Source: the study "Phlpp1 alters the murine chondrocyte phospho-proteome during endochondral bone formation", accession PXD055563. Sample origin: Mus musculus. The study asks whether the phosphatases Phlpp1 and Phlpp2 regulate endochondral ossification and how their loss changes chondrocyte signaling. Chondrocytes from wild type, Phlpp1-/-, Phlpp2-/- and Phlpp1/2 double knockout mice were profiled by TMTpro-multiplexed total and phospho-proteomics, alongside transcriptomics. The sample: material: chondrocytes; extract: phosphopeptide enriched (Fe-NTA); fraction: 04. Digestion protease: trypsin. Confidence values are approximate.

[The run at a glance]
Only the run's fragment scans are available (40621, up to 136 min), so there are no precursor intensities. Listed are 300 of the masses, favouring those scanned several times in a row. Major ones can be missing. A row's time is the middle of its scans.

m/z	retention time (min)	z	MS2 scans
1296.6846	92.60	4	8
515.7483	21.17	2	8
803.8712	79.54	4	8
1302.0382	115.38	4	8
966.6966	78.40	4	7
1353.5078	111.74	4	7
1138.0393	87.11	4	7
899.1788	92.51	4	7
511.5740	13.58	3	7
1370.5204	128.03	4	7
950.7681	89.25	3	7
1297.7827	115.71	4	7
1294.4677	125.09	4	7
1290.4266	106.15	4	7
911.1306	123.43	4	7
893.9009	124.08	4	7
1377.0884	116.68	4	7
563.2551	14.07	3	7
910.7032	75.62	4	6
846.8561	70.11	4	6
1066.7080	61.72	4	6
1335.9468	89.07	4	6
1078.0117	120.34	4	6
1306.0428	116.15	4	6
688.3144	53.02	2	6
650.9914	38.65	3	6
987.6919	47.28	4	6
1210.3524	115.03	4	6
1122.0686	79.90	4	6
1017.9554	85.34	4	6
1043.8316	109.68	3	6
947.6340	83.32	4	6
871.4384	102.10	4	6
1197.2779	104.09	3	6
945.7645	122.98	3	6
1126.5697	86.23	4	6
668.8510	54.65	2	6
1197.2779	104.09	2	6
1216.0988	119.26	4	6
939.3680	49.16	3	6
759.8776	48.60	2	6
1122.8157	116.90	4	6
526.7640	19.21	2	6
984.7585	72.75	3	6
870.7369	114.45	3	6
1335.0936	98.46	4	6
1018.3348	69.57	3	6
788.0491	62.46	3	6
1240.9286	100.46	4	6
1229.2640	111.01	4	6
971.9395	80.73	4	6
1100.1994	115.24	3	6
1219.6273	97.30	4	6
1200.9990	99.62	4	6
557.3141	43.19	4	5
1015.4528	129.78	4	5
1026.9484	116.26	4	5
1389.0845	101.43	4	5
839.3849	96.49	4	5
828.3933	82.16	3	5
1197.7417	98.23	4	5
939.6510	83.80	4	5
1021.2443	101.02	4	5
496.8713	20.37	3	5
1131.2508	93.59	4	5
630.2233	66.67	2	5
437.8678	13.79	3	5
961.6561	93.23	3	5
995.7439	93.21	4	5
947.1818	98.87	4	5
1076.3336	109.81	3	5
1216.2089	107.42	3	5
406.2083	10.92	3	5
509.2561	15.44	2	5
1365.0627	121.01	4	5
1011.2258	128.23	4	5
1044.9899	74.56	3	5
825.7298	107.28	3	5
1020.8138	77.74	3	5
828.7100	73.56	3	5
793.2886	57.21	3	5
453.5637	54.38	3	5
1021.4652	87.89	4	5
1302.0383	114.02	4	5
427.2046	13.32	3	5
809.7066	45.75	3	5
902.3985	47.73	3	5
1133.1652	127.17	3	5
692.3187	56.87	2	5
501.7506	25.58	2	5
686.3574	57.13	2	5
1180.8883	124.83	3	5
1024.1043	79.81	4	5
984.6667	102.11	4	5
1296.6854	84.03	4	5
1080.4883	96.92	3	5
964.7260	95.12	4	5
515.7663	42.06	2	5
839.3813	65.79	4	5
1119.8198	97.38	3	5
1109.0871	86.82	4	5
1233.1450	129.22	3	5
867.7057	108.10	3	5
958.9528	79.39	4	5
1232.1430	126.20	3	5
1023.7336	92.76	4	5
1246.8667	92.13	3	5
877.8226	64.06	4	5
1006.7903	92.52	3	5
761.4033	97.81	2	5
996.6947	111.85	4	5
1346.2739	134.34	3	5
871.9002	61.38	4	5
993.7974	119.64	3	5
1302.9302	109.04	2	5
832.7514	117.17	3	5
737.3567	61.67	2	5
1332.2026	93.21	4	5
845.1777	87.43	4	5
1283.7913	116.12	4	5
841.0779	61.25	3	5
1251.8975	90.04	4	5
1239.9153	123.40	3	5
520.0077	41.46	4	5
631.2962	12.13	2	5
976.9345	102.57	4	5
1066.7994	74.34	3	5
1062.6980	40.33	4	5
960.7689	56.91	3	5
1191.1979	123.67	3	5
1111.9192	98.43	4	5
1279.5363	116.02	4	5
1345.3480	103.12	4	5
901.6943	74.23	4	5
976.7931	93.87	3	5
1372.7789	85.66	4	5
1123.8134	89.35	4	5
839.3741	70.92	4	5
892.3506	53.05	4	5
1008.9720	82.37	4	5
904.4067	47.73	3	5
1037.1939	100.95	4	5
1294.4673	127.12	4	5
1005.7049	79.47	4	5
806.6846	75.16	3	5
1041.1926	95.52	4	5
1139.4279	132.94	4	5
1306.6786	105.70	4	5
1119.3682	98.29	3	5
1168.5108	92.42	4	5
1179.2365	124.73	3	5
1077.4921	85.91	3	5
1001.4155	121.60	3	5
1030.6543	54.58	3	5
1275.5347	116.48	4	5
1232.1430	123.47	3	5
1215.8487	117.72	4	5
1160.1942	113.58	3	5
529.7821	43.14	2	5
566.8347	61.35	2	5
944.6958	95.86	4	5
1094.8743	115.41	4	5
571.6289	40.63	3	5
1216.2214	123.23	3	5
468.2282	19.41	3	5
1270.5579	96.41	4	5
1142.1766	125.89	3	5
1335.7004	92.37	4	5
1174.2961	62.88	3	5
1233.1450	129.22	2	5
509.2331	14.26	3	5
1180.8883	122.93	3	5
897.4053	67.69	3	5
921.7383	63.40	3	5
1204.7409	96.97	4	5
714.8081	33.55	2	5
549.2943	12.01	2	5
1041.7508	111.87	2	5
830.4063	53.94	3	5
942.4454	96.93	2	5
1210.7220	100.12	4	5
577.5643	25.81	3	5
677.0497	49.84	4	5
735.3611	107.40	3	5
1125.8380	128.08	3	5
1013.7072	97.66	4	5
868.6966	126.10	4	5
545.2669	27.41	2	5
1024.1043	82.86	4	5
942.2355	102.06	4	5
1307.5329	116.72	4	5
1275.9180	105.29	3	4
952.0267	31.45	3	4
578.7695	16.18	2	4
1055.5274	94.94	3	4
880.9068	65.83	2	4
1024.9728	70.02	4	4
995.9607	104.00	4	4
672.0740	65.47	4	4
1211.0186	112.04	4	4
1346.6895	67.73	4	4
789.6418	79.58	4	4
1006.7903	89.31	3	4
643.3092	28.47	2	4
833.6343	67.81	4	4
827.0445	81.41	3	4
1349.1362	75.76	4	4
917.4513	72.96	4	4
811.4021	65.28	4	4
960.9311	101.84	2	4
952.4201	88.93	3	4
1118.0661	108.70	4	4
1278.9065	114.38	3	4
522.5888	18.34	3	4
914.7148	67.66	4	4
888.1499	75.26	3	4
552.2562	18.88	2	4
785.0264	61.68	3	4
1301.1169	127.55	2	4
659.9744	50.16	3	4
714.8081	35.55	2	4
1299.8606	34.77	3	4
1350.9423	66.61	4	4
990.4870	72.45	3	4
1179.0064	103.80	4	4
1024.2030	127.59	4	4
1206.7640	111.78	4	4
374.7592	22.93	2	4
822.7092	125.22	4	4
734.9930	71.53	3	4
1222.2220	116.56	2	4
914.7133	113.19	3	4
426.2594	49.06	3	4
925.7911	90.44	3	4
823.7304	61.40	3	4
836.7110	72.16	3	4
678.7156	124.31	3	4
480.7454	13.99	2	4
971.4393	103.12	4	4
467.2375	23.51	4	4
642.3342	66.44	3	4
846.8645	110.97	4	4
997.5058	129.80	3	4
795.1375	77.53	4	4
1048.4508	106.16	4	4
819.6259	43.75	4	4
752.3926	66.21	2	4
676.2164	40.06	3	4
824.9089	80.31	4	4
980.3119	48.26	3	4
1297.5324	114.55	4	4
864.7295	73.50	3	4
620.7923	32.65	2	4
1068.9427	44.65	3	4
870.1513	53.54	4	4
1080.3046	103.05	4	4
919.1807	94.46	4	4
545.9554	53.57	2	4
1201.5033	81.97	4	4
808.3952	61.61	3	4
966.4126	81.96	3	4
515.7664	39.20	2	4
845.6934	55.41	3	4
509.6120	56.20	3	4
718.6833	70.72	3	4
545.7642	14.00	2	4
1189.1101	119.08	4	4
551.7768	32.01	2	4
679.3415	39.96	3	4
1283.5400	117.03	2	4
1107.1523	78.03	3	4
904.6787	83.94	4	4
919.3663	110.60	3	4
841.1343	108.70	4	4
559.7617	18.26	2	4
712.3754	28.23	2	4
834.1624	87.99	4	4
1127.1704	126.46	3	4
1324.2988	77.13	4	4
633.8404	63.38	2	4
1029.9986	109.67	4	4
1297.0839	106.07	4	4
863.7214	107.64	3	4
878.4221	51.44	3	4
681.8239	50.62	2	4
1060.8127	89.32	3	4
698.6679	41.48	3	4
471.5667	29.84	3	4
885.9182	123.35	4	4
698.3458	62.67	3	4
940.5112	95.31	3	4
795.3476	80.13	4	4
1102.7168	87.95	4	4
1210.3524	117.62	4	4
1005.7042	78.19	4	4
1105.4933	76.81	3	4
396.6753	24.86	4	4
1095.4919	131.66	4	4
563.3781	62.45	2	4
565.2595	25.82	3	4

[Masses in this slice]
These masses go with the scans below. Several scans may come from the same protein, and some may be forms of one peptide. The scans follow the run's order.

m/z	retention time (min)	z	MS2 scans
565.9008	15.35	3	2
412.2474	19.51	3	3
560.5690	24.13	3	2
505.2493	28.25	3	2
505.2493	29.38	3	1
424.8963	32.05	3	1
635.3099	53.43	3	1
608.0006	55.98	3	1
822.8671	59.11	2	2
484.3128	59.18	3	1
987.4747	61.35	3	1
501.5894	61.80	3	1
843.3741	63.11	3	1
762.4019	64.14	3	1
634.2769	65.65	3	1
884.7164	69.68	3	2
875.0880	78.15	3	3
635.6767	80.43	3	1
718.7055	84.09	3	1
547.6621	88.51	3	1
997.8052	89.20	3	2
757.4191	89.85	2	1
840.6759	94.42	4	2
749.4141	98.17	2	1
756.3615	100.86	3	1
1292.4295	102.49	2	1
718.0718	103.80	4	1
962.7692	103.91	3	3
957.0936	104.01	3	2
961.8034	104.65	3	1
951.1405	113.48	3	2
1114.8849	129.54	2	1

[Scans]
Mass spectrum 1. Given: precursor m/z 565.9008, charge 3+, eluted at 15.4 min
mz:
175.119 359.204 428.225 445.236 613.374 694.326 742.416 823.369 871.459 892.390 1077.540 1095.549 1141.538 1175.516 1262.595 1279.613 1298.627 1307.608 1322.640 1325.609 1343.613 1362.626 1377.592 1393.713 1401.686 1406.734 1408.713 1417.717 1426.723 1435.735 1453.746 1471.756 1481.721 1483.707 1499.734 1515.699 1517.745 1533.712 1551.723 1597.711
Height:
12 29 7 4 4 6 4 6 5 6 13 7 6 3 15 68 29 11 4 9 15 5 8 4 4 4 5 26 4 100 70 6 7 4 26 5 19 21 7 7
Fragment matches: y1 175.119, y3 359.204, y4-H3PO4 428.225, y6-H3PO4 694.326, y7-H3PO4 823.369
Possible peptides:
1. [+304.2071]-M[+15.9949]RS[+79.9663]EEHS[+79.9663]PSR (confidence 90%)
Source protein: RNA-binding protein 12B-B (Rbm12b2, Q66JV4) (or a close relative)

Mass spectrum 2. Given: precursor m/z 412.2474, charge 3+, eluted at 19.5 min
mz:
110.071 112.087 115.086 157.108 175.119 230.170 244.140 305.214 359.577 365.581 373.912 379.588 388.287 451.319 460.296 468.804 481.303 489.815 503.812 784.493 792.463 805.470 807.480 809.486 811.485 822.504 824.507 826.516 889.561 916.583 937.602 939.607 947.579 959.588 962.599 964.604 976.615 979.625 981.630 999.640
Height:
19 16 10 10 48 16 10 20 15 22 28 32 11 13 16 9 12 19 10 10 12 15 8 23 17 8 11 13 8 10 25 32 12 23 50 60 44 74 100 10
Fragment matches: none
Possible peptides: no reliable match

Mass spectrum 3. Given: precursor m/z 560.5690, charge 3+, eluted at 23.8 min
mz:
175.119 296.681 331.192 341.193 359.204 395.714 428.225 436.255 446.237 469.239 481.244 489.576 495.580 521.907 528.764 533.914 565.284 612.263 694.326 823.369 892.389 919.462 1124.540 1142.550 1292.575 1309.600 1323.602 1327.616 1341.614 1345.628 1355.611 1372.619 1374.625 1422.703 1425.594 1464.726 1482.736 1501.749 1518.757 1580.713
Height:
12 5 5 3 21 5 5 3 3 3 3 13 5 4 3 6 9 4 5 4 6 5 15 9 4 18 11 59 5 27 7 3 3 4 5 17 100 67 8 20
Fragment matches: y1 175.119, b2(2+) 296.681, b3-H3PO4(2+) 331.192, y3-H2O 341.193, y3 359.204, b4-H3PO4(2+) 395.714, y4-H3PO4 428.225, b1 436.255, b6-H3PO4(2+) 528.764, y5-H3PO4 565.284, b7-H3PO4(2+) 612.263, y6-H3PO4 694.326, y7-H3PO4 823.369, b5-H3PO4 919.462
Possible peptides:
1. [+304.2071]-MRS[+79.9663]EEHS[+79.9663]PSR (confidence 99%)
Source protein: RNA-binding protein 12B-B (Rbm12b2, Q66JV4) (or a close relative)

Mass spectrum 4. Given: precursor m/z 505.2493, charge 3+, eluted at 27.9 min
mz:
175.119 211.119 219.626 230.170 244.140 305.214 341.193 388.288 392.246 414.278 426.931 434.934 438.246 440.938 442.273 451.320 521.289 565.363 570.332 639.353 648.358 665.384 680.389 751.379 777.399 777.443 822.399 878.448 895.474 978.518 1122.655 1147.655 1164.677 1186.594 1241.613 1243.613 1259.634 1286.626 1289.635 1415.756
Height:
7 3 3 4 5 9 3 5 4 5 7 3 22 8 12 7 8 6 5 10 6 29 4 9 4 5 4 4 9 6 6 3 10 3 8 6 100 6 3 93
Fragment matches: y1 175.119, y4-H3PO4(2+) 219.626, y2-H3PO4 244.140, whole tag 305.214, y3-H3PO4 341.193, b1 392.246, y4-H3PO4 438.246, b2 521.289, y6-H3PO4 665.384, b4 751.379, y8-H3PO4 895.474, b6 978.518
Possible peptides:
1. [+304.2071]-SETEARPPS[+79.9663]R (confidence 99%)
Source protein: Synaptopodin (Synpo, E9Q3E2)

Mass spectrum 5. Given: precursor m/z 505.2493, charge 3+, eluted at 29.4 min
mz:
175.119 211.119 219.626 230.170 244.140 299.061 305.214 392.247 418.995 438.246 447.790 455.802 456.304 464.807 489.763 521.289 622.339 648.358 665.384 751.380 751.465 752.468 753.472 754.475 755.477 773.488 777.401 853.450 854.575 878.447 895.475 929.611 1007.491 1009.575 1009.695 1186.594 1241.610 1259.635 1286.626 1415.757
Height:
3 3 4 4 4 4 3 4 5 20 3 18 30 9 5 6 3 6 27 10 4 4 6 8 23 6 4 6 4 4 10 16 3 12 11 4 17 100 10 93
Same precursor as scan 4, but 2 min later. Recurring here: scan 4's b1, b2, b4 and y1.
Fragment matches: y1 175.119, y4-H3PO4(2+) 219.626, y2-H3PO4 244.140, whole tag 305.214, b1 392.247, y4-H3PO4 438.246, b6(2+) 489.763, b2 521.289, b3 622.339, y6-H3PO4 665.384, b4 751.380, y8-H3PO4 895.475
Possible peptides:
1. [+304.2071]-SETEARPPS[+79.9663]R (confidence 99%)
Source protein: Synaptopodin (Synpo, E9Q3E2)

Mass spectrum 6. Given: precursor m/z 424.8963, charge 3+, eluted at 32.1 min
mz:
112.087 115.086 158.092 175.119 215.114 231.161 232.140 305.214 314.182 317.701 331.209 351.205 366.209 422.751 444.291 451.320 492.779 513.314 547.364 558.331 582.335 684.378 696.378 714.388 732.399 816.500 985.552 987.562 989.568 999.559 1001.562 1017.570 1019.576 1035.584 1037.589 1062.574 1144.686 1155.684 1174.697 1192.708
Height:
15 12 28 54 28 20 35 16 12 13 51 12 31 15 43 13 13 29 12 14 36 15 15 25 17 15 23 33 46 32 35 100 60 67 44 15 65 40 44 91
Fragment matches: R-NH3 immonium 112.087, y1-NH3 158.092, y1 175.119, y2-NH3 215.114, b1(2+) 231.161, y2 232.140, whole tag 305.214, y3-NH3 314.182, y3 331.209, b4-H3PO4(2+) 366.209, b5-H3PO4(2+) 422.751, y4 444.291, y5-H3PO4 513.314, a2 547.364, b2-NH3 558.331, y7-H3PO4 714.388
Possible peptides:
1. [+304.2071]-RNSS[+79.9663]LVGR (confidence 95%)
Source protein: Dedicator of cytokinesis protein 7 (Dock7, Q8R1A4)

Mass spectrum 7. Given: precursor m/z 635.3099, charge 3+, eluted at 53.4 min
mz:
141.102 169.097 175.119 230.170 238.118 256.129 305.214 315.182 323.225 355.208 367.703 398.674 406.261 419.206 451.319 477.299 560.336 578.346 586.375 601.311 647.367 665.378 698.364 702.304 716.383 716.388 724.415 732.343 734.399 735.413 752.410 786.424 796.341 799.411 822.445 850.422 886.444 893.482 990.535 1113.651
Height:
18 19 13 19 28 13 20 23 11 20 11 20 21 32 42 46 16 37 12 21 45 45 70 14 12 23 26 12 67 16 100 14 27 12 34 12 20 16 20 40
Fragment matches: int(PA-CO) 141.102, int(PA) 169.097, y1 175.119, int(SPA-H2O) 238.118, int(SPA) 256.129, whole tag 305.214, y3-CH4SO 355.208, y6(2+) 398.674, b1 406.261, y3 419.206, b2 477.299, b3-H2O 560.336, b3 578.346, y5-H3PO4 601.311, b4-H2O 647.367, b4 665.378, y6-H3PO4 698.364, a5 724.415, y6-CH4SO 732.343, b5-H2O 734.399, b5 752.410, y6 796.341, y7-H3PO4 799.411, y8-H3PO4 886.444
Possible peptides:
1. [+304.2071]-TATSSPASTPLS[+79.9663]PM[+15.9949]R (confidence 99%)
Source protein: Ribosomal RNA processing protein 1 homolog B (Rrp1b, Q91YK2)

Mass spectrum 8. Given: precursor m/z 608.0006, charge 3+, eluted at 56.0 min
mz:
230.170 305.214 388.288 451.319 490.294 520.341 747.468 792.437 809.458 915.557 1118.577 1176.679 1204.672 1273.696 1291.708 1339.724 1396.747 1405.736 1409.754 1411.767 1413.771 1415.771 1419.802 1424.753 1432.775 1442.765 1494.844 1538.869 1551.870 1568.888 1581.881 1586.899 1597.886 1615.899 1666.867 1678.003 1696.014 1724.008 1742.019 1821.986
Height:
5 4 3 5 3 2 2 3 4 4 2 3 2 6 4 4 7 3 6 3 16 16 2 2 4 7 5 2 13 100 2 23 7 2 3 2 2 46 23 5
Fragment matches: whole tag 305.214, y1 451.319, b2 490.294, y2-H3PO4 520.341, y5-H3PO4 747.468, b4-NH3 792.437, b4 809.458, y7-H3PO4 915.557, a9 1176.679, b9 1204.672, b10-H3PO4 1273.696, y10-H2O 1442.765, p 1821.986
Possible peptides:
1. [+304.2071]-GQYRPAGGLS[+79.9663]K[+304.2071] (confidence 90%)
Source protein: Dentin matrix acidic phosphoprotein 1 (Dmp1, O55188)

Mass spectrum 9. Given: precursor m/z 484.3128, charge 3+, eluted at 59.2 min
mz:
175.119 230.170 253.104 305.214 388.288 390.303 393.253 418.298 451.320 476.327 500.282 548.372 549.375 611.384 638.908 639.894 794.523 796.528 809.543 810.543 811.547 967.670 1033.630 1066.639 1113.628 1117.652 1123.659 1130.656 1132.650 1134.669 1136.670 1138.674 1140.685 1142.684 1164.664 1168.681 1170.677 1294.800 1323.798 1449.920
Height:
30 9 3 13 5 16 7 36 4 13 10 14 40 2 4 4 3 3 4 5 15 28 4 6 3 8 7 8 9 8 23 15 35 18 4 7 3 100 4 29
Fragment matches: y1 175.119, whole tag 305.214, a1 390.303, b1 418.298, b3(2+) 476.327, y4 500.282, b6(2+) 638.908, y6 1033.630
Possible peptides:
1. [+304.2071]-ITK[+304.2071]PLDR (confidence 90%)
Source protein: Collagen alpha-1(XI) chain (Col11a1, Q61245)

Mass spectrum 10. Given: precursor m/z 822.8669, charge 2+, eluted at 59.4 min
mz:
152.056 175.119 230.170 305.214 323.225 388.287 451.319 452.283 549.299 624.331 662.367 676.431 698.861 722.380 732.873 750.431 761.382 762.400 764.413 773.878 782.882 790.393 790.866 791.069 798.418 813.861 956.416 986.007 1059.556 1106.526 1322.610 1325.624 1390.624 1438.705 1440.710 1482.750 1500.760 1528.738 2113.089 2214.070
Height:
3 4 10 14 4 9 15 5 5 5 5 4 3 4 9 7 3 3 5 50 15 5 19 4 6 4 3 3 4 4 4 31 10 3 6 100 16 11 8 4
Fragment matches: y1 175.119, whole tag 305.214, b1 452.283, y5 549.299, b4-H3PO4 722.380, y7-CH4SO 761.382, p-H3PO4(2+) 773.878, p-CH4SO(2+) 790.866, p-H2O(2+) 813.861
Possible peptides:
1. [+304.2071]-FSNS[+79.9663]M[+15.9949]ESLSSR (confidence 50%)
2. [+304.2071]-FS[+79.9663]NSM[+15.9949]ESLSSR (confidence 35%)
Same sequence; the site is what is uncertain.
Source protein: Inactive tyrosine-protein kinase PEAK1 (Peak1, Q69Z38)

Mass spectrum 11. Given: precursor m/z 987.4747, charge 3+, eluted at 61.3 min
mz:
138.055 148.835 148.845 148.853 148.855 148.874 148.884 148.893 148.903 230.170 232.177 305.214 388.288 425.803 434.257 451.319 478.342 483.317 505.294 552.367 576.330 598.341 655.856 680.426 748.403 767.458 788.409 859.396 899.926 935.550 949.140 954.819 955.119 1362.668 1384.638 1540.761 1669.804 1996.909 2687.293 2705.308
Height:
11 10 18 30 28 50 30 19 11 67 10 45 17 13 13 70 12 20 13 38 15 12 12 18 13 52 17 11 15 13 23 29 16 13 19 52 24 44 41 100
Fragment matches: whole tag 305.214, b2(2+) 425.803, y1 451.319, b3(2+) 483.317, y2 552.367, b5(2+) 598.341, b6(2+) 655.856, y3 680.426, y4 767.458, b10(2+) 899.926, y6-H3PO4 935.550, p-H3PO4(3+) 954.819, b8 1540.761, b9 1669.804, b12-H3PO4 1996.909
Possible peptides:
1. [+304.2071]-K[+304.2071]LDDDDDDEEES[+79.9663]VSQTK[+304.2071] (confidence 98%)
Source protein: RNA-binding protein 34 (Rbm34, Q8C5L7)

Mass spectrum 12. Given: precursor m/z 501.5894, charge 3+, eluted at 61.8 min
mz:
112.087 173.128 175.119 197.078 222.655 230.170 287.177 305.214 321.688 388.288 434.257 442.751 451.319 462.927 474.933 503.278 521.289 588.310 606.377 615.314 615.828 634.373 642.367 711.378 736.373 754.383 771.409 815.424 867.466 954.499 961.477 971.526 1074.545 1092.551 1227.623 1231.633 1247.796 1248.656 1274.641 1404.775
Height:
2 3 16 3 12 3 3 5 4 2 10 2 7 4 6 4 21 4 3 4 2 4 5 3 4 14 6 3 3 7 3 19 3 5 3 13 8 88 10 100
Fragment matches: R-NH3 immonium 112.087, y1 175.119, y3(2+) 222.655, y4(2+) 287.177, whole tag 305.214, y5-H3PO4(2+) 321.688, b1 434.257, y7-H3PO4(2+) 442.751, b2-H2O 503.278, b2 521.289, a3 606.377, b3 634.373, y5-H3PO4 642.367, y6-H3PO4 771.409, b6-H3PO4 961.477, y8-H3PO4 971.526
Possible peptides:
1. [+304.2071]-ESIES[+79.9663]EIRR (confidence 99%)
Source protein: Transitional endoplasmic reticulum ATPase (Vcp, Q01853)

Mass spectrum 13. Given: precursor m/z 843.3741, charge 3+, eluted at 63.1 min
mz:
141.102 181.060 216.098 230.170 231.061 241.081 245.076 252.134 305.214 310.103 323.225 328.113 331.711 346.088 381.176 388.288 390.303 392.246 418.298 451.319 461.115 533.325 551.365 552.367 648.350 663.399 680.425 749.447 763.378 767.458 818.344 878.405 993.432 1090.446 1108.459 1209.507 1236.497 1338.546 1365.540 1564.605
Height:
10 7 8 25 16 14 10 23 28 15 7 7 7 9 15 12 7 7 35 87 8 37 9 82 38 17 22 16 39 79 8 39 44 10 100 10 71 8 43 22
Relative to scan 11, the neutral mass is about 432.30 Da lighter. Recurring here: that scan's y1, y2, y3 and y4. Shifted by that mass: scan 11's b8 to 1108.459 (b7 here).
Fragment matches: int(SQ) 216.098, int(DD) 231.061, int(DE) 245.076, whole tag 305.214, y3-H2O(2+) 331.711, int(DDD) 346.088, a1 390.303, b1 418.298, y1 451.319, int(DDDD) 461.115, b2 533.325, y2 552.367, b3 648.350, y3-NH3 663.399, y3 680.425, y4-H2O 749.447, b4 763.378, y4 767.458, b5 878.405, b6 993.432, b7-H2O 1090.446, b7 1108.459, b11-H3PO4 1564.605
Possible peptides:
1. [+304.2071]-LDDDDDDEEES[+79.9663]VSQTK[+304.2071] (confidence 95%)
Source protein: RNA-binding protein 34 (Rbm34, Q8C5L7)

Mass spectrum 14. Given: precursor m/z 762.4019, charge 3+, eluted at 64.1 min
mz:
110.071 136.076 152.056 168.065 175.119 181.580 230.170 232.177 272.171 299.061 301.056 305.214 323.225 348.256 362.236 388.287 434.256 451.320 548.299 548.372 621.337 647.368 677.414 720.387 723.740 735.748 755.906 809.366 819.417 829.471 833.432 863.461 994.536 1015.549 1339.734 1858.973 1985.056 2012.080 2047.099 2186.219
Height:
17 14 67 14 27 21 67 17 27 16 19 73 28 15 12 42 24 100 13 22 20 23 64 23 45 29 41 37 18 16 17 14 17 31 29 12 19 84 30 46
Fragment matches: whole tag 305.214, b1 434.256, y1 451.320, b5(2+) 621.337, y3 677.414, b8-H3PO4(2+) 755.906, b4 809.366
Possible peptides:
1. [+304.2071]-EMEDK[+304.2071]VTS[+79.9663]PEK[+304.2071] (confidence 85%)
2. [+304.2071]-EMEDK[+304.2071]VT[+79.9663]SPEK[+304.2071] (confidence 10%)
Same sequence; the site is what is uncertain.
Source protein: cAMP-regulated phosphoprotein 19 (Arpp19, P56212)

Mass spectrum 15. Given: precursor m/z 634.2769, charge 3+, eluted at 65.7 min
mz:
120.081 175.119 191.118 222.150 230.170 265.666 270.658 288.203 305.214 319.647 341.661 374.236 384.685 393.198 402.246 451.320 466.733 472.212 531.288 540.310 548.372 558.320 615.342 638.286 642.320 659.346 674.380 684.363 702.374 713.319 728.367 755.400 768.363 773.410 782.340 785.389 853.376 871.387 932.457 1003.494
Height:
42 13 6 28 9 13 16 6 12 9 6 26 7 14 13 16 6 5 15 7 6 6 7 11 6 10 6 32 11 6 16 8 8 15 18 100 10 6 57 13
Fragment matches: F immonium 120.081, y1 175.119, y2 288.203, whole tag 305.214, y7-H3PO4(2+) 393.198, y3 402.246, y8-H3PO4(2+) 466.733, b1 472.212, y4 531.288, b3-H3PO4 558.320, b4-H3PO4 615.342, b3-H2O 638.286, y5-NH3 642.320, y5 659.346, b5-H3PO4 702.374, b4 713.319, y6-H3PO4 728.367, b6-H3PO4 773.410, b5-H2O 782.340, y7-H3PO4 785.389, b6-H2O 853.376, b6 871.387, y8-H3PO4 932.457, y9-H3PO4 1003.494
Possible peptides:
1. [+304.2071]-S[+79.9663]PSGSAFGS[+79.9663]QENLR (confidence 99%)
Source protein: Dedicator of cytokinesis protein 7 (Dock7, Q8R1A4)

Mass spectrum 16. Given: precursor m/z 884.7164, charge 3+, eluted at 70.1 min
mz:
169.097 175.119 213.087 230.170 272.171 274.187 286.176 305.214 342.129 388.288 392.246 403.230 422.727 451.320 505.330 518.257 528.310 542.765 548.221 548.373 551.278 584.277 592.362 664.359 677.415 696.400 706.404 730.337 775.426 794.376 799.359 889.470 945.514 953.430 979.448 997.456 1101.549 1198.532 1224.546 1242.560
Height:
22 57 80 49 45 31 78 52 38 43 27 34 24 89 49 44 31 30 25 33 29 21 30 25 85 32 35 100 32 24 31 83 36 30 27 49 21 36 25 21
Fragment matches: y1 175.119, int(PD) 213.087, y2 274.187, whole tag 305.214, b1 392.246, y3 403.230, b2 505.330, y4 518.257, y9(2+) 548.221, b3 592.362, b4 706.404, y6 730.337, b5-H3PO4 775.426, y7-H3PO4 799.359, b6-H3PO4 889.470, y9-H3PO4 997.456, b8-H3PO4 1101.549, y12-H3PO4 1242.560
Possible peptides:
1. [+304.2071]-SLSNS[+79.9663]NPDISGTPTS[+79.9663]PDDEVR (confidence 98%)
Source protein: Dedicator of cytokinesis protein 7 (Dock7, Q8R1A4)

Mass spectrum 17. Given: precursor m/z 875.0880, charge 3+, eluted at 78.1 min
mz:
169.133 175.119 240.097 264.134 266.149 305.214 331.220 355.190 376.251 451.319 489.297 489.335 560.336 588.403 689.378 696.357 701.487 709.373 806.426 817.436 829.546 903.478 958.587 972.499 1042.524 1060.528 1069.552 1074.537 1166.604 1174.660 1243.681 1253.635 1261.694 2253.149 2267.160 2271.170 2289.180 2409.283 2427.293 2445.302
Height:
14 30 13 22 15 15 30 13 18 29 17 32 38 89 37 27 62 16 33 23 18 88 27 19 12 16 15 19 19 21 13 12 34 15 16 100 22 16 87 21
Fragment matches: y1 175.119, whole tag 305.214, y2 331.220, y6-H3PO4(2+) 355.190, b1 376.251, b2 489.335, b3 588.403, b4 701.487, y6-H3PO4 709.373, y7-H3PO4 806.426, b5 829.546, y8-H3PO4 903.478, b6 958.587, b8 1174.660, b9-H2O 1243.681, b9 1261.694
Possible peptides:
1. [+304.2071]-ALVIQESESPPS[+79.9663]PPPS[+79.9663]PDRR (confidence 95%)
Source protein: Euchromatic histone lysine N-methyltransferase 2 (Ehmt2, A2CG77)

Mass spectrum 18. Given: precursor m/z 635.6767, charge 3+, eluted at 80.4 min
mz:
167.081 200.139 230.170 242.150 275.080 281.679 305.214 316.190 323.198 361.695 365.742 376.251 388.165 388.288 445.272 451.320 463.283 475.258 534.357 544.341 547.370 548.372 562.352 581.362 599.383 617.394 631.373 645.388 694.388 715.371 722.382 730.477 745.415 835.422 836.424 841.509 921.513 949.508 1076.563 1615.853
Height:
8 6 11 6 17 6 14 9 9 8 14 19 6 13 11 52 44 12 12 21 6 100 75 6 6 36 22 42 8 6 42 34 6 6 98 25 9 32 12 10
Fragment matches: int(LQ) 242.150, int(C[+57.0215]N) 275.080, whole tag 305.214, y4-H3PO4(2+) 365.742, b1 376.251, int(C[+57.0215]NL) 388.165, b2-H2O 445.272, y1 451.320, b2 463.283, a3 534.357, b3-H2O 544.341, y2 548.372, b3 562.352, y3-H3PO4 617.394, a4 694.388, y3 715.371, b4 722.382, y4-H3PO4 730.477, b5 836.424, a6 921.513, b6 949.508
Possible peptides:
1. [+304.2071]-ASVC[+57.0215]NLQIS[+79.9663]PK[+304.2071] (confidence 99%)
Source protein: Phosphatidylinositol 4-phosphate 3-kinase C2 domain-containing subunit alpha (Pik3c2a, Q61194)

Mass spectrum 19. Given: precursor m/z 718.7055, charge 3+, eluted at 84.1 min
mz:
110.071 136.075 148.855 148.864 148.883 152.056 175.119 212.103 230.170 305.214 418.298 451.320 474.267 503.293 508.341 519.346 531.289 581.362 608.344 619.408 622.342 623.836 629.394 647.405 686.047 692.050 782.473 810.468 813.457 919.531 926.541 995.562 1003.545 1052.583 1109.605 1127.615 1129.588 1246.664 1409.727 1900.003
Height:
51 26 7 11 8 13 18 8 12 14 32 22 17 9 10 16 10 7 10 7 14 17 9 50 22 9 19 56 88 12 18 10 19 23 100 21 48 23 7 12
Fragment matches: H immonium 110.071, Y immonium 136.075, y1 175.119, int(PN) 212.103, whole tag 305.214, b1 418.298, b5(2+) 474.267, y4 503.293, b2 519.346, b7(2+) 531.289, a3 619.408, b9-H3PO4(2+) 622.342, y12-H3PO4(2+) 623.836, b3-H2O 629.394, b3 647.405, p-H3PO4(3+) 686.047, a4 782.473, b4 810.468, y7 813.457, y8 926.541, y9-H3PO4 995.562, y10-H3PO4 1052.583, y11-H3PO4 1109.605, y12-H3PO4 1246.664, y13-H3PO4 1409.727
Possible peptides:
1. [+304.2071]-LTQYHGGS[+79.9663]LPNVSQLR (confidence 99%)
Source protein: CREB-regulated transcription coactivator 3 (Crtc3, Q91X84)

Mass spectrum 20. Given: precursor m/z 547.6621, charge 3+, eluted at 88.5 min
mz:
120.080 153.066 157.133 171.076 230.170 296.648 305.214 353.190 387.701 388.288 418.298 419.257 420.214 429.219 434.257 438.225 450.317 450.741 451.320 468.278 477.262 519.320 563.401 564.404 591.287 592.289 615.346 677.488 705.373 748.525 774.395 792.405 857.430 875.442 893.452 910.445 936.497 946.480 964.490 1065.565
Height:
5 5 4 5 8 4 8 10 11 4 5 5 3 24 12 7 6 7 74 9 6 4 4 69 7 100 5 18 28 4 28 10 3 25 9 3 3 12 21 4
Fragment matches: whole tag 305.214, y1 451.320, b2 477.262, y2 564.404, b3 592.289, y3 677.488, b4 705.373, y4 748.525, b5-H2O 774.395, b5 792.405, b6-H2O 875.442, b6 893.452, a7 936.497, b7-H2O 946.480, b7 964.490
Possible peptides:
1. [+304.2071]-GDDLSTAILK[+304.2071] (confidence 99%)
Source protein: Transitional endoplasmic reticulum ATPase (Vcp, Q01853)

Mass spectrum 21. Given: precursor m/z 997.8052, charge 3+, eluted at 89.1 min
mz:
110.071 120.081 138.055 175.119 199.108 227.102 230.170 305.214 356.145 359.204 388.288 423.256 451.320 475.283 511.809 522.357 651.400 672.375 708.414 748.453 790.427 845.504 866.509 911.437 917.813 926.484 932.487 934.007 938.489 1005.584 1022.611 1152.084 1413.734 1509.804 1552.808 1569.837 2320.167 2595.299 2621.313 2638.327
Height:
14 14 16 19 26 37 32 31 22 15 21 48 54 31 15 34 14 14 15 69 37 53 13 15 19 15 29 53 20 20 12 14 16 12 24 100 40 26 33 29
Fragment matches: y1 175.119, whole tag 305.214, y3 359.204, b2-H3PO4 475.283, y9(2+) 511.809, y12(2+) 672.375, y6-NH3 708.414, y17(2+) 934.007, y9-NH3 1005.584, y9 1022.611, y14-NH3 1552.808, y14 1569.837
Possible peptides:
1. [+304.2071]-TS[+79.9663]PC[+57.0215]QS[+79.9663]PTVPEYSAPSLPIRPSR (confidence 70%)
2. [+304.2071]-T[+79.9663]SPC[+57.0215]QS[+79.9663]PTVPEYSAPSLPIRPSR (confidence 20%)
Same sequence; the site is what is uncertain.
Source protein: Synaptojanin-1 (Synj1, Q8CHC4)

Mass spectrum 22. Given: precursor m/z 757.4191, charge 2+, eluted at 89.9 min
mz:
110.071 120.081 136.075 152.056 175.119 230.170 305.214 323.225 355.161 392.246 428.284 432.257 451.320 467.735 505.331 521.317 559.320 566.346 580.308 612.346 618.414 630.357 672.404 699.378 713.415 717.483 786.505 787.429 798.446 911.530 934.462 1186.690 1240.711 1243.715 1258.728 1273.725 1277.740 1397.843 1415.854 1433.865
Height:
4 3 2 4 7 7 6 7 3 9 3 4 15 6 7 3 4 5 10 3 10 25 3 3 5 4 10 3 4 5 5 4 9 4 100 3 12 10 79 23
Fragment matches: y1 175.119, whole tag 305.214, b1 392.246, y4 432.257, b2 505.331, y6-H2O 612.346, b3 618.414, y6 630.357, y7-H3PO4 699.378, b4 717.483, b5-H3PO4 786.505, y8-H3PO4 798.446, y9-H3PO4 911.530
Possible peptides:
1. [+304.2071]-SILVS[+79.9663]PTGLSR (confidence 99%)
Source protein: Ribosomal RNA processing protein 1 homolog B (Rrp1b, Q91YK2)

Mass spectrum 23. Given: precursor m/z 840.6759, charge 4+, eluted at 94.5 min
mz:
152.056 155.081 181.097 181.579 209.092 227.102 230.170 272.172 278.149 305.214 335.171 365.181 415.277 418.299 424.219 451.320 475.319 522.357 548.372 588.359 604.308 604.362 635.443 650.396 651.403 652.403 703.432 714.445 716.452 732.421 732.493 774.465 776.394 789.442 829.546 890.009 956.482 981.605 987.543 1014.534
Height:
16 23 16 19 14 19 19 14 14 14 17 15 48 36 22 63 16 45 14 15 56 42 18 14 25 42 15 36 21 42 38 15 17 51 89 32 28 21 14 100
Fragment matches: int(GP) 155.081, int(PE-H2O) 209.092, int(PE) 227.102, whole tag 305.214, y5(2+) 415.277, b1 418.299, int(PPQT) 424.219, y1 451.320, b2 475.319, y2 522.357, b3 604.362, y3 635.443, b4 732.421, y4 732.493, b5 789.442, y5 829.546
Possible peptides:
1. [+304.2071]-LGEQGPEPGPT[+79.9663]PPQTPT[+79.9663]PPSTPPLAK[+304.2071] (confidence 20%)
2. [+304.2071]-LGEQGPEPGPT[+79.9663]PPQT[+79.9663]PTPPSTPPLAK[+304.2071] (confidence 20%)
3. [+304.2071]-LGEQGPEPGPTPPQT[+79.9663]PT[+79.9663]PPSTPPLAK[+304.2071] (confidence 15%)
4. [+304.2071]-LGEQGPEPGPTPPQTPT[+79.9663]PPST[+79.9663]PPLAK[+304.2071] (confidence 5%)
Same sequence; the site is what is uncertain.
Source protein: Rho GTPase-activating protein 17 (Arhgap17, Q3UIA2), if the peptide is right

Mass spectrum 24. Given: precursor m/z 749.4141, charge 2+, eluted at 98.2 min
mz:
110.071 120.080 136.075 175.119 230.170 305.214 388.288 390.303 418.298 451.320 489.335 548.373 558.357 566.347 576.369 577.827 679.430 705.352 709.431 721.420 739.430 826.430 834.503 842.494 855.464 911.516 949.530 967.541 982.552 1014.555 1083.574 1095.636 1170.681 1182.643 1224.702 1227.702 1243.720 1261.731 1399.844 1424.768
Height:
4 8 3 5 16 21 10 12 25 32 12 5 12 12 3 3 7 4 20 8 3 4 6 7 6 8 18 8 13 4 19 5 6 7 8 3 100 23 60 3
Fragment matches: Y immonium 136.075, whole tag 305.214, a1 390.303, b1 418.298, y1 451.320, b2 489.335, b3-H3PO4 558.357, y2 566.347, y3 679.430, b4-H3PO4 721.420, b5-H3PO4 834.503, y4 842.494, y5-H3PO4 911.516, b6-H3PO4 949.530, y6-H3PO4 982.552
Possible peptides:
1. [+304.2071]-LAS[+79.9663]YLDK[+304.2071] (confidence 95%)
Source protein: Keratin, type I cytoskeletal 9 (KRT9, P35527, Homo sapiens) (or a close relative), a common contaminant

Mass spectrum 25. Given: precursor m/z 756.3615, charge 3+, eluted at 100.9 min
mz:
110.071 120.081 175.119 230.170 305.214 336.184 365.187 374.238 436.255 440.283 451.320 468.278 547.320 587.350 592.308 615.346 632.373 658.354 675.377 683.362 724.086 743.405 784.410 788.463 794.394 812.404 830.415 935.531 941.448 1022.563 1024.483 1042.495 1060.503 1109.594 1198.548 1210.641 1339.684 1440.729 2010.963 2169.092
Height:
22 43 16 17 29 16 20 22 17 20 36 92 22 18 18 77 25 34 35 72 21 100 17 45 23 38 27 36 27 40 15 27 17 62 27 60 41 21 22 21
Fragment matches: H immonium 110.071, F immonium 120.081, y1 175.119, whole tag 305.214, b4-H3PO4(2+) 365.187, b1 436.255, y5 547.320, b3-H3PO4 592.308, y6-NH3 658.354, y6 675.377, y7 788.463, b5-H3PO4 830.415, y8 935.531, y9 1022.563, b7-H3PO4 1060.503, y10 1109.594, y11 1210.641, y12 1339.684, y13 1440.729
Possible peptides:
1. [+304.2071]-MS[+79.9663]SHTETSSFLQTLTGR (confidence 55%)
2. [+304.2071]-MSS[+79.9663]HTETSSFLQTLTGR (confidence 45%)
Same sequence; the site is what is uncertain.
Source protein: Dedicator of cytokinesis protein 7 (Dock7, Q8R1A4)

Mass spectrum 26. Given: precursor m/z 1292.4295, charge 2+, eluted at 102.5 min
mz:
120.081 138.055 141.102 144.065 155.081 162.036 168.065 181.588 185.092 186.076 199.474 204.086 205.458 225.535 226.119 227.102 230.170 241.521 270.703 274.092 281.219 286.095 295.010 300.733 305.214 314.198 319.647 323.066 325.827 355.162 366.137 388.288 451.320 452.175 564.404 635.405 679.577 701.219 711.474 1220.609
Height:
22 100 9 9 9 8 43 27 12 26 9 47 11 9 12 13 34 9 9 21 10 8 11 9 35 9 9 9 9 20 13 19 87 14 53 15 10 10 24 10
Fragment matches: none
Possible peptides: not identified

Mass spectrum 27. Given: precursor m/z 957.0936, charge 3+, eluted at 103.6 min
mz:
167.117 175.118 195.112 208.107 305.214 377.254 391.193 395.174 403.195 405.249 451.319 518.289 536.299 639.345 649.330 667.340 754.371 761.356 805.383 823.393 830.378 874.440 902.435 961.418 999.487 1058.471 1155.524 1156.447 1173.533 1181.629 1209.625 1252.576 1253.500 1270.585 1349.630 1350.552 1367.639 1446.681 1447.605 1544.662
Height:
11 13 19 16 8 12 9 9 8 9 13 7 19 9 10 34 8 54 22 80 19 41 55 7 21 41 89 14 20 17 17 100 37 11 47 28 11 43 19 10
Fragment matches: int(PP-CO) 167.117, y1 175.118, int(PP) 195.112, whole tag 305.214, y3 391.193, int(PPPL) 405.249, b3-H2O 518.289, b3 536.299, a4 639.345, b4-H2O 649.330, b4 667.340, b5 754.371, y6 761.356, b6-H3PO4 823.393, y7-H3PO4 830.378, y8-H3PO4 961.418, y10-H3PO4 1155.524, y9 1156.447, y11-H3PO4 1252.576, y10 1253.500, y12-H3PO4 1349.630, y11 1350.552, y13-H3PO4 1446.681, y12 1447.605, y13 1544.662
Possible peptides:
1. [+304.2071]-GSSMSS[+79.9663]PPPLPPPPPMS[+79.9663]PSWSER (confidence 98%)
Source protein: Synaptopodin (Synpo, E9Q3E2)

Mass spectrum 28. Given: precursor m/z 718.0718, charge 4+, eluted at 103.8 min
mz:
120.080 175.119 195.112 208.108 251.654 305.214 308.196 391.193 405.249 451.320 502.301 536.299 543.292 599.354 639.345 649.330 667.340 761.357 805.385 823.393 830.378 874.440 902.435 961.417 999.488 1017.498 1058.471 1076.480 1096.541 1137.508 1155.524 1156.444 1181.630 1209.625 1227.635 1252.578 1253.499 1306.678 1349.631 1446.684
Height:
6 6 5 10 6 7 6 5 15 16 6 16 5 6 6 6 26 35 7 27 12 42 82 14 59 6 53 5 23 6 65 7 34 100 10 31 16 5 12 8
The same neutral mass as scan 27, in a different charge state and at about the same time. A modification may sit on another residue here, which would move the fragments between the two sites. The peaks in common include that scan's b3, b4, y1, y3, y6, y9 and y10.
Fragment matches: y1 175.119, int(PP) 195.112, whole tag 305.214, int(PPL) 308.196, y3 391.193, int(PPPL) 405.249, int(PPPLP) 502.301, b3 536.299, int(PPPLPP) 599.354, a4 639.345, b4-H2O 649.330, b4 667.340, y6 761.357, b6-H3PO4 823.393, y7-H3PO4 830.378, y8-H3PO4 961.417, b8-H3PO4 1017.498, y9-H3PO4 1058.471, y10-H3PO4 1155.524, y9 1156.444, b10-H3PO4 1227.635, y11-H3PO4 1252.578, y10 1253.499, y12-H3PO4 1349.631, y13-H3PO4 1446.684
Possible peptides:
1. [+304.2071]-GSSMS[+79.9663]SPPPLPPPPPMS[+79.9663]PSWSER (confidence 95%)
Source protein: Synaptopodin (Synpo, E9Q3E2)

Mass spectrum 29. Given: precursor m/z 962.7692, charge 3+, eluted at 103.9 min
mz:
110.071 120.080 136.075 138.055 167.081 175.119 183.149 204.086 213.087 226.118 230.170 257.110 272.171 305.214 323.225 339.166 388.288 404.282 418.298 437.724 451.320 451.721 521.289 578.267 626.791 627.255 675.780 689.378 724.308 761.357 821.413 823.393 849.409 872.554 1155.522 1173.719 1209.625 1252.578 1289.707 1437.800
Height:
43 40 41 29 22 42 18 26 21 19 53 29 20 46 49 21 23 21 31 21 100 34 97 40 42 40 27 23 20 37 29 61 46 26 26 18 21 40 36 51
Fragment matches: y1 175.119, whole tag 305.214, y10-H3PO4(2+) 578.267, y11-H3PO4(2+) 626.791, y10(2+) 627.255, y11(2+) 675.780, y12(2+) 724.308, y6 761.357, y10-H3PO4 1155.522, y11-H3PO4 1252.578
Possible peptides:
1. [+304.2071]-GSSM[+15.9949]SS[+79.9663]PPPLPPPPPMS[+79.9663]PSWSER isolated at M+1 (confidence 10%)
2. [+304.2071]-GSSMSS[+79.9663]P[+15.9949]PPLPPPPPMS[+79.9663]PSWSER isolated at M+1 (confidence 10%)
3. [+304.2071]-GSSMSS[+79.9663]PP[+15.9949]PLPPPPPMS[+79.9663]PSWSER isolated at M+1 (confidence 10%)
4. [+304.2071]-GSSMSS[+79.9663]PPP[+15.9949]LPPPPPMS[+79.9663]PSWSER isolated at M+1 (confidence 10%)
Same sequence; the site is what is uncertain.
Source protein: Synaptopodin (Synpo, E9Q3E2), if the peptide is right

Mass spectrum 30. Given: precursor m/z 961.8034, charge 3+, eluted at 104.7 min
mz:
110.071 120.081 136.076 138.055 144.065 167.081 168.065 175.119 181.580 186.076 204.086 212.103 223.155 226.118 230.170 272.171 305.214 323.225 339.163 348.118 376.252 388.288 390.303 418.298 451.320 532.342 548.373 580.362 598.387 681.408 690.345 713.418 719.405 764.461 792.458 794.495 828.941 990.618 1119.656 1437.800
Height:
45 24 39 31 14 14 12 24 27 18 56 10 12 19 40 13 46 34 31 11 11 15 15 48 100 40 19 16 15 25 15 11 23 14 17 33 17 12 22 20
Fragment matches: H immonium 110.071, Y immonium 136.076, whole tag 305.214, a1 390.303, b1 418.298, y1 451.320, b2 532.342, y2 580.362, y3 681.408, a4 764.461, b4 792.458, y4 794.495, y6-CH4SO 990.618, y7-CH4SO 1119.656
Possible peptides:
1. [+304.2071]-INPYM[+15.9949]SS[+79.9663]PC[+57.0215]HIEM[+15.9949]ILTEK[+304.2071] (confidence 55%)
2. [+304.2071]-INPYM[+15.9949]S[+79.9663]SPC[+57.0215]HIEM[+15.9949]ILTEK[+304.2071] (confidence 35%)
Same sequence; the site is what is uncertain.
Source protein: Large ribosomal subunit protein uL22 (Rpl17, Q9CPR4)

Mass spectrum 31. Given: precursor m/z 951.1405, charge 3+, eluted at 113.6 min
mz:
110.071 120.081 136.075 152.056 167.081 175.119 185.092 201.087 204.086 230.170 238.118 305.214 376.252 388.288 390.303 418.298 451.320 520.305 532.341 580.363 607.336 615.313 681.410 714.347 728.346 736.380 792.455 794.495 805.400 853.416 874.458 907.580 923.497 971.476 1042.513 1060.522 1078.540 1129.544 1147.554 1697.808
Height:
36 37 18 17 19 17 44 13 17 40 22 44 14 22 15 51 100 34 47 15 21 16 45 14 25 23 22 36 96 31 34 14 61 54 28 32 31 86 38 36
Fragment matches: H immonium 110.071, Y immonium 136.075, whole tag 305.214, a1 390.303, b1 418.298, y1 451.320, b2 532.341, y2 580.363, y3 681.410, b4 792.455, y4 794.495, y5 907.580, b5 923.497
Possible peptides:
1. [+304.2071]-INPYMSS[+79.9663]PC[+57.0215]HIEMILTEK[+304.2071] (confidence 85%)
2. [+304.2071]-INPYMS[+79.9663]SPC[+57.0215]HIEMILTEK[+304.2071] (confidence 15%)
Same sequence; the site is what is uncertain.
Source protein: Large ribosomal subunit protein uL22 (Rpl17, Q9CPR4)

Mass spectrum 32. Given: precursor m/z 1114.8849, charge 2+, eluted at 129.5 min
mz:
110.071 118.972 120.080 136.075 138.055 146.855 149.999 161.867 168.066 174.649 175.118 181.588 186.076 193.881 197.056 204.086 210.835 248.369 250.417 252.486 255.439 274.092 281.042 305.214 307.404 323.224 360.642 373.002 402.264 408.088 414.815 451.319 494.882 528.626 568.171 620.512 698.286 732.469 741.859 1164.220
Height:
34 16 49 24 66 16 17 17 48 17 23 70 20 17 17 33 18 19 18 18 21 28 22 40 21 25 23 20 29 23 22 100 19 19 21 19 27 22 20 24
Fragment matches: none
Possible peptides: none found

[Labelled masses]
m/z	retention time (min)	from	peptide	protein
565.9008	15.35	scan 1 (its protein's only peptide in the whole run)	[+304.2071]-M[+15.9949]RS[+79.9663]EEHS[+79.9663]PSR	Rbm12b2 (or a close relative) (rests on one peptide)
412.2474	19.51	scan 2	unknown	-
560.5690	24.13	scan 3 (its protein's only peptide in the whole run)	[+304.2071]-MRS[+79.9663]EEHS[+79.9663]PSR	Rbm12b2 (or a close relative) (rests on one peptide)
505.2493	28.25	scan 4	[+304.2071]-SETEARPPS[+79.9663]R	Synpo
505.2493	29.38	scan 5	[+304.2071]-SETEARPPS[+79.9663]R	Synpo
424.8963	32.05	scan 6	[+304.2071]-RNSS[+79.9663]LVGR	Dock7
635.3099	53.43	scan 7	[+304.2071]-TATSSPASTPLS[+79.9663]PM[+15.9949]R	Rrp1b
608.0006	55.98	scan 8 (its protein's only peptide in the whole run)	[+304.2071]-GQYRPAGGLS[+79.9663]K[+304.2071]	Dmp1 (rests on one peptide)
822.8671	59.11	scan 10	[+304.2071]-FSNS[+79.9663]M[+15.9949]ESLSSR (site uncertain)	Peak1
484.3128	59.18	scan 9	[+304.2071]-ITK[+304.2071]PLDR	Col11a1
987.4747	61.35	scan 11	[+304.2071]-K[+304.2071]LDDDDDDEEES[+79.9663]VSQTK[+304.2071]	Rbm34
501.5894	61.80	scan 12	[+304.2071]-ESIES[+79.9663]EIRR	Vcp
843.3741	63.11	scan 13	[+304.2071]-LDDDDDDEEES[+79.9663]VSQTK[+304.2071]	Rbm34
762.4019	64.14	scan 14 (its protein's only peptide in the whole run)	[+304.2071]-EMEDK[+304.2071]VTS[+79.9663]PEK[+304.2071] (site uncertain)	Arpp19 (rests on one peptide)
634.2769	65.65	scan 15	[+304.2071]-S[+79.9663]PSGSAFGS[+79.9663]QENLR	Dock7
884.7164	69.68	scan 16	[+304.2071]-SLSNS[+79.9663]NPDISGTPTS[+79.9663]PDDEVR	Dock7
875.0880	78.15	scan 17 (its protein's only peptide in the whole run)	[+304.2071]-ALVIQESESPPS[+79.9663]PPPS[+79.9663]PDRR	Ehmt2 (rests on one peptide)
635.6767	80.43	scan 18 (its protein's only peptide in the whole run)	[+304.2071]-ASVC[+57.0215]NLQIS[+79.9663]PK[+304.2071]	Pik3c2a (rests on one peptide)
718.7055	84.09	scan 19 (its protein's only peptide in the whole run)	[+304.2071]-LTQYHGGS[+79.9663]LPNVSQLR	Crtc3 (rests on one peptide)
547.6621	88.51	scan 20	[+304.2071]-GDDLSTAILK[+304.2071]	Vcp
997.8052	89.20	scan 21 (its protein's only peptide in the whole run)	[+304.2071]-TS[+79.9663]PC[+57.0215]QS[+79.9663]PTVPEYSAPSLPIRPSR (site uncertain)	Synj1 (rests on one peptide)
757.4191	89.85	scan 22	[+304.2071]-SILVS[+79.9663]PTGLSR	Rrp1b
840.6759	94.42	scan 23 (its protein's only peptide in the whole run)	[+304.2071]-LGEQGPEPGPT[+79.9663]PPQTPT[+79.9663]PPSTPPLAK[+304.2071] (only a guess)	Arhgap17, if the peptide is right (rests on one peptide)
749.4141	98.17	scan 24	[+304.2071]-LAS[+79.9663]YLDK[+304.2071]	KRT9 of Homo sapiens (or a close relative), a contaminant
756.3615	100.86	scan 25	[+304.2071]-MS[+79.9663]SHTETSSFLQTLTGR (site uncertain)	Dock7
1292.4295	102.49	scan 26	unknown	-
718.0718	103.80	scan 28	[+304.2071]-GSSMS[+79.9663]SPPPLPPPPPMS[+79.9663]PSWSER	Synpo
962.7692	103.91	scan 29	[+304.2071]-GSSM[+15.9949]SS[+79.9663]PPPLPPPPPMS[+79.9663]PSWSER isolated at M+1 (only a guess)	Synpo, if the peptide is right
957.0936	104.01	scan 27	[+304.2071]-GSSMSS[+79.9663]PPPLPPPPPMS[+79.9663]PSWSER	Synpo
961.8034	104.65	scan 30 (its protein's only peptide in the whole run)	[+304.2071]-INPYM[+15.9949]SS[+79.9663]PC[+57.0215]HIEM[+15.9949]ILTEK[+304.2071] (site uncertain)	Rpl17 (rests on one peptide)
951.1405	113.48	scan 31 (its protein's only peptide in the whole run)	[+304.2071]-INPYMSS[+79.9663]PC[+57.0215]HIEMILTEK[+304.2071] (site uncertain)	Rpl17 (rests on one peptide)
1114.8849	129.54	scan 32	unknown	-

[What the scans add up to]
- Scans 4, 5, 27 and 28: 2 peptides of Synaptopodin (Synpo, E9Q3E2). These scans cover residues 917-939 and 946-955 of its 1100 residues. Scan 29 may belong here too.
- Scans 6, 15, 16 and 25: 4 peptides of Dedicator of cytokinesis protein 7 (Dock7, Q8R1A4). These scans cover residues 437-444, 896-916, 961-977 and 1420-1433 of its 2130 residues.
- Scans 7 and 22: 2 peptides of Ribosomal RNA processing protein 1 homolog B (Rrp1b, Q91YK2). These scans cover residues 668-678 and 694-708 of its 724 residues.
- Scans 11 and 13: 2 peptides of RNA-binding protein 34 (Rbm34, Q8C5L7). These scans cover residues 81-97 of its 442 residues.
- Scans 12 and 20: 2 peptides of Transitional endoplasmic reticulum ATPase (Vcp, Q01853). These scans cover residues 9-18 and 701-709 of its 806 residues.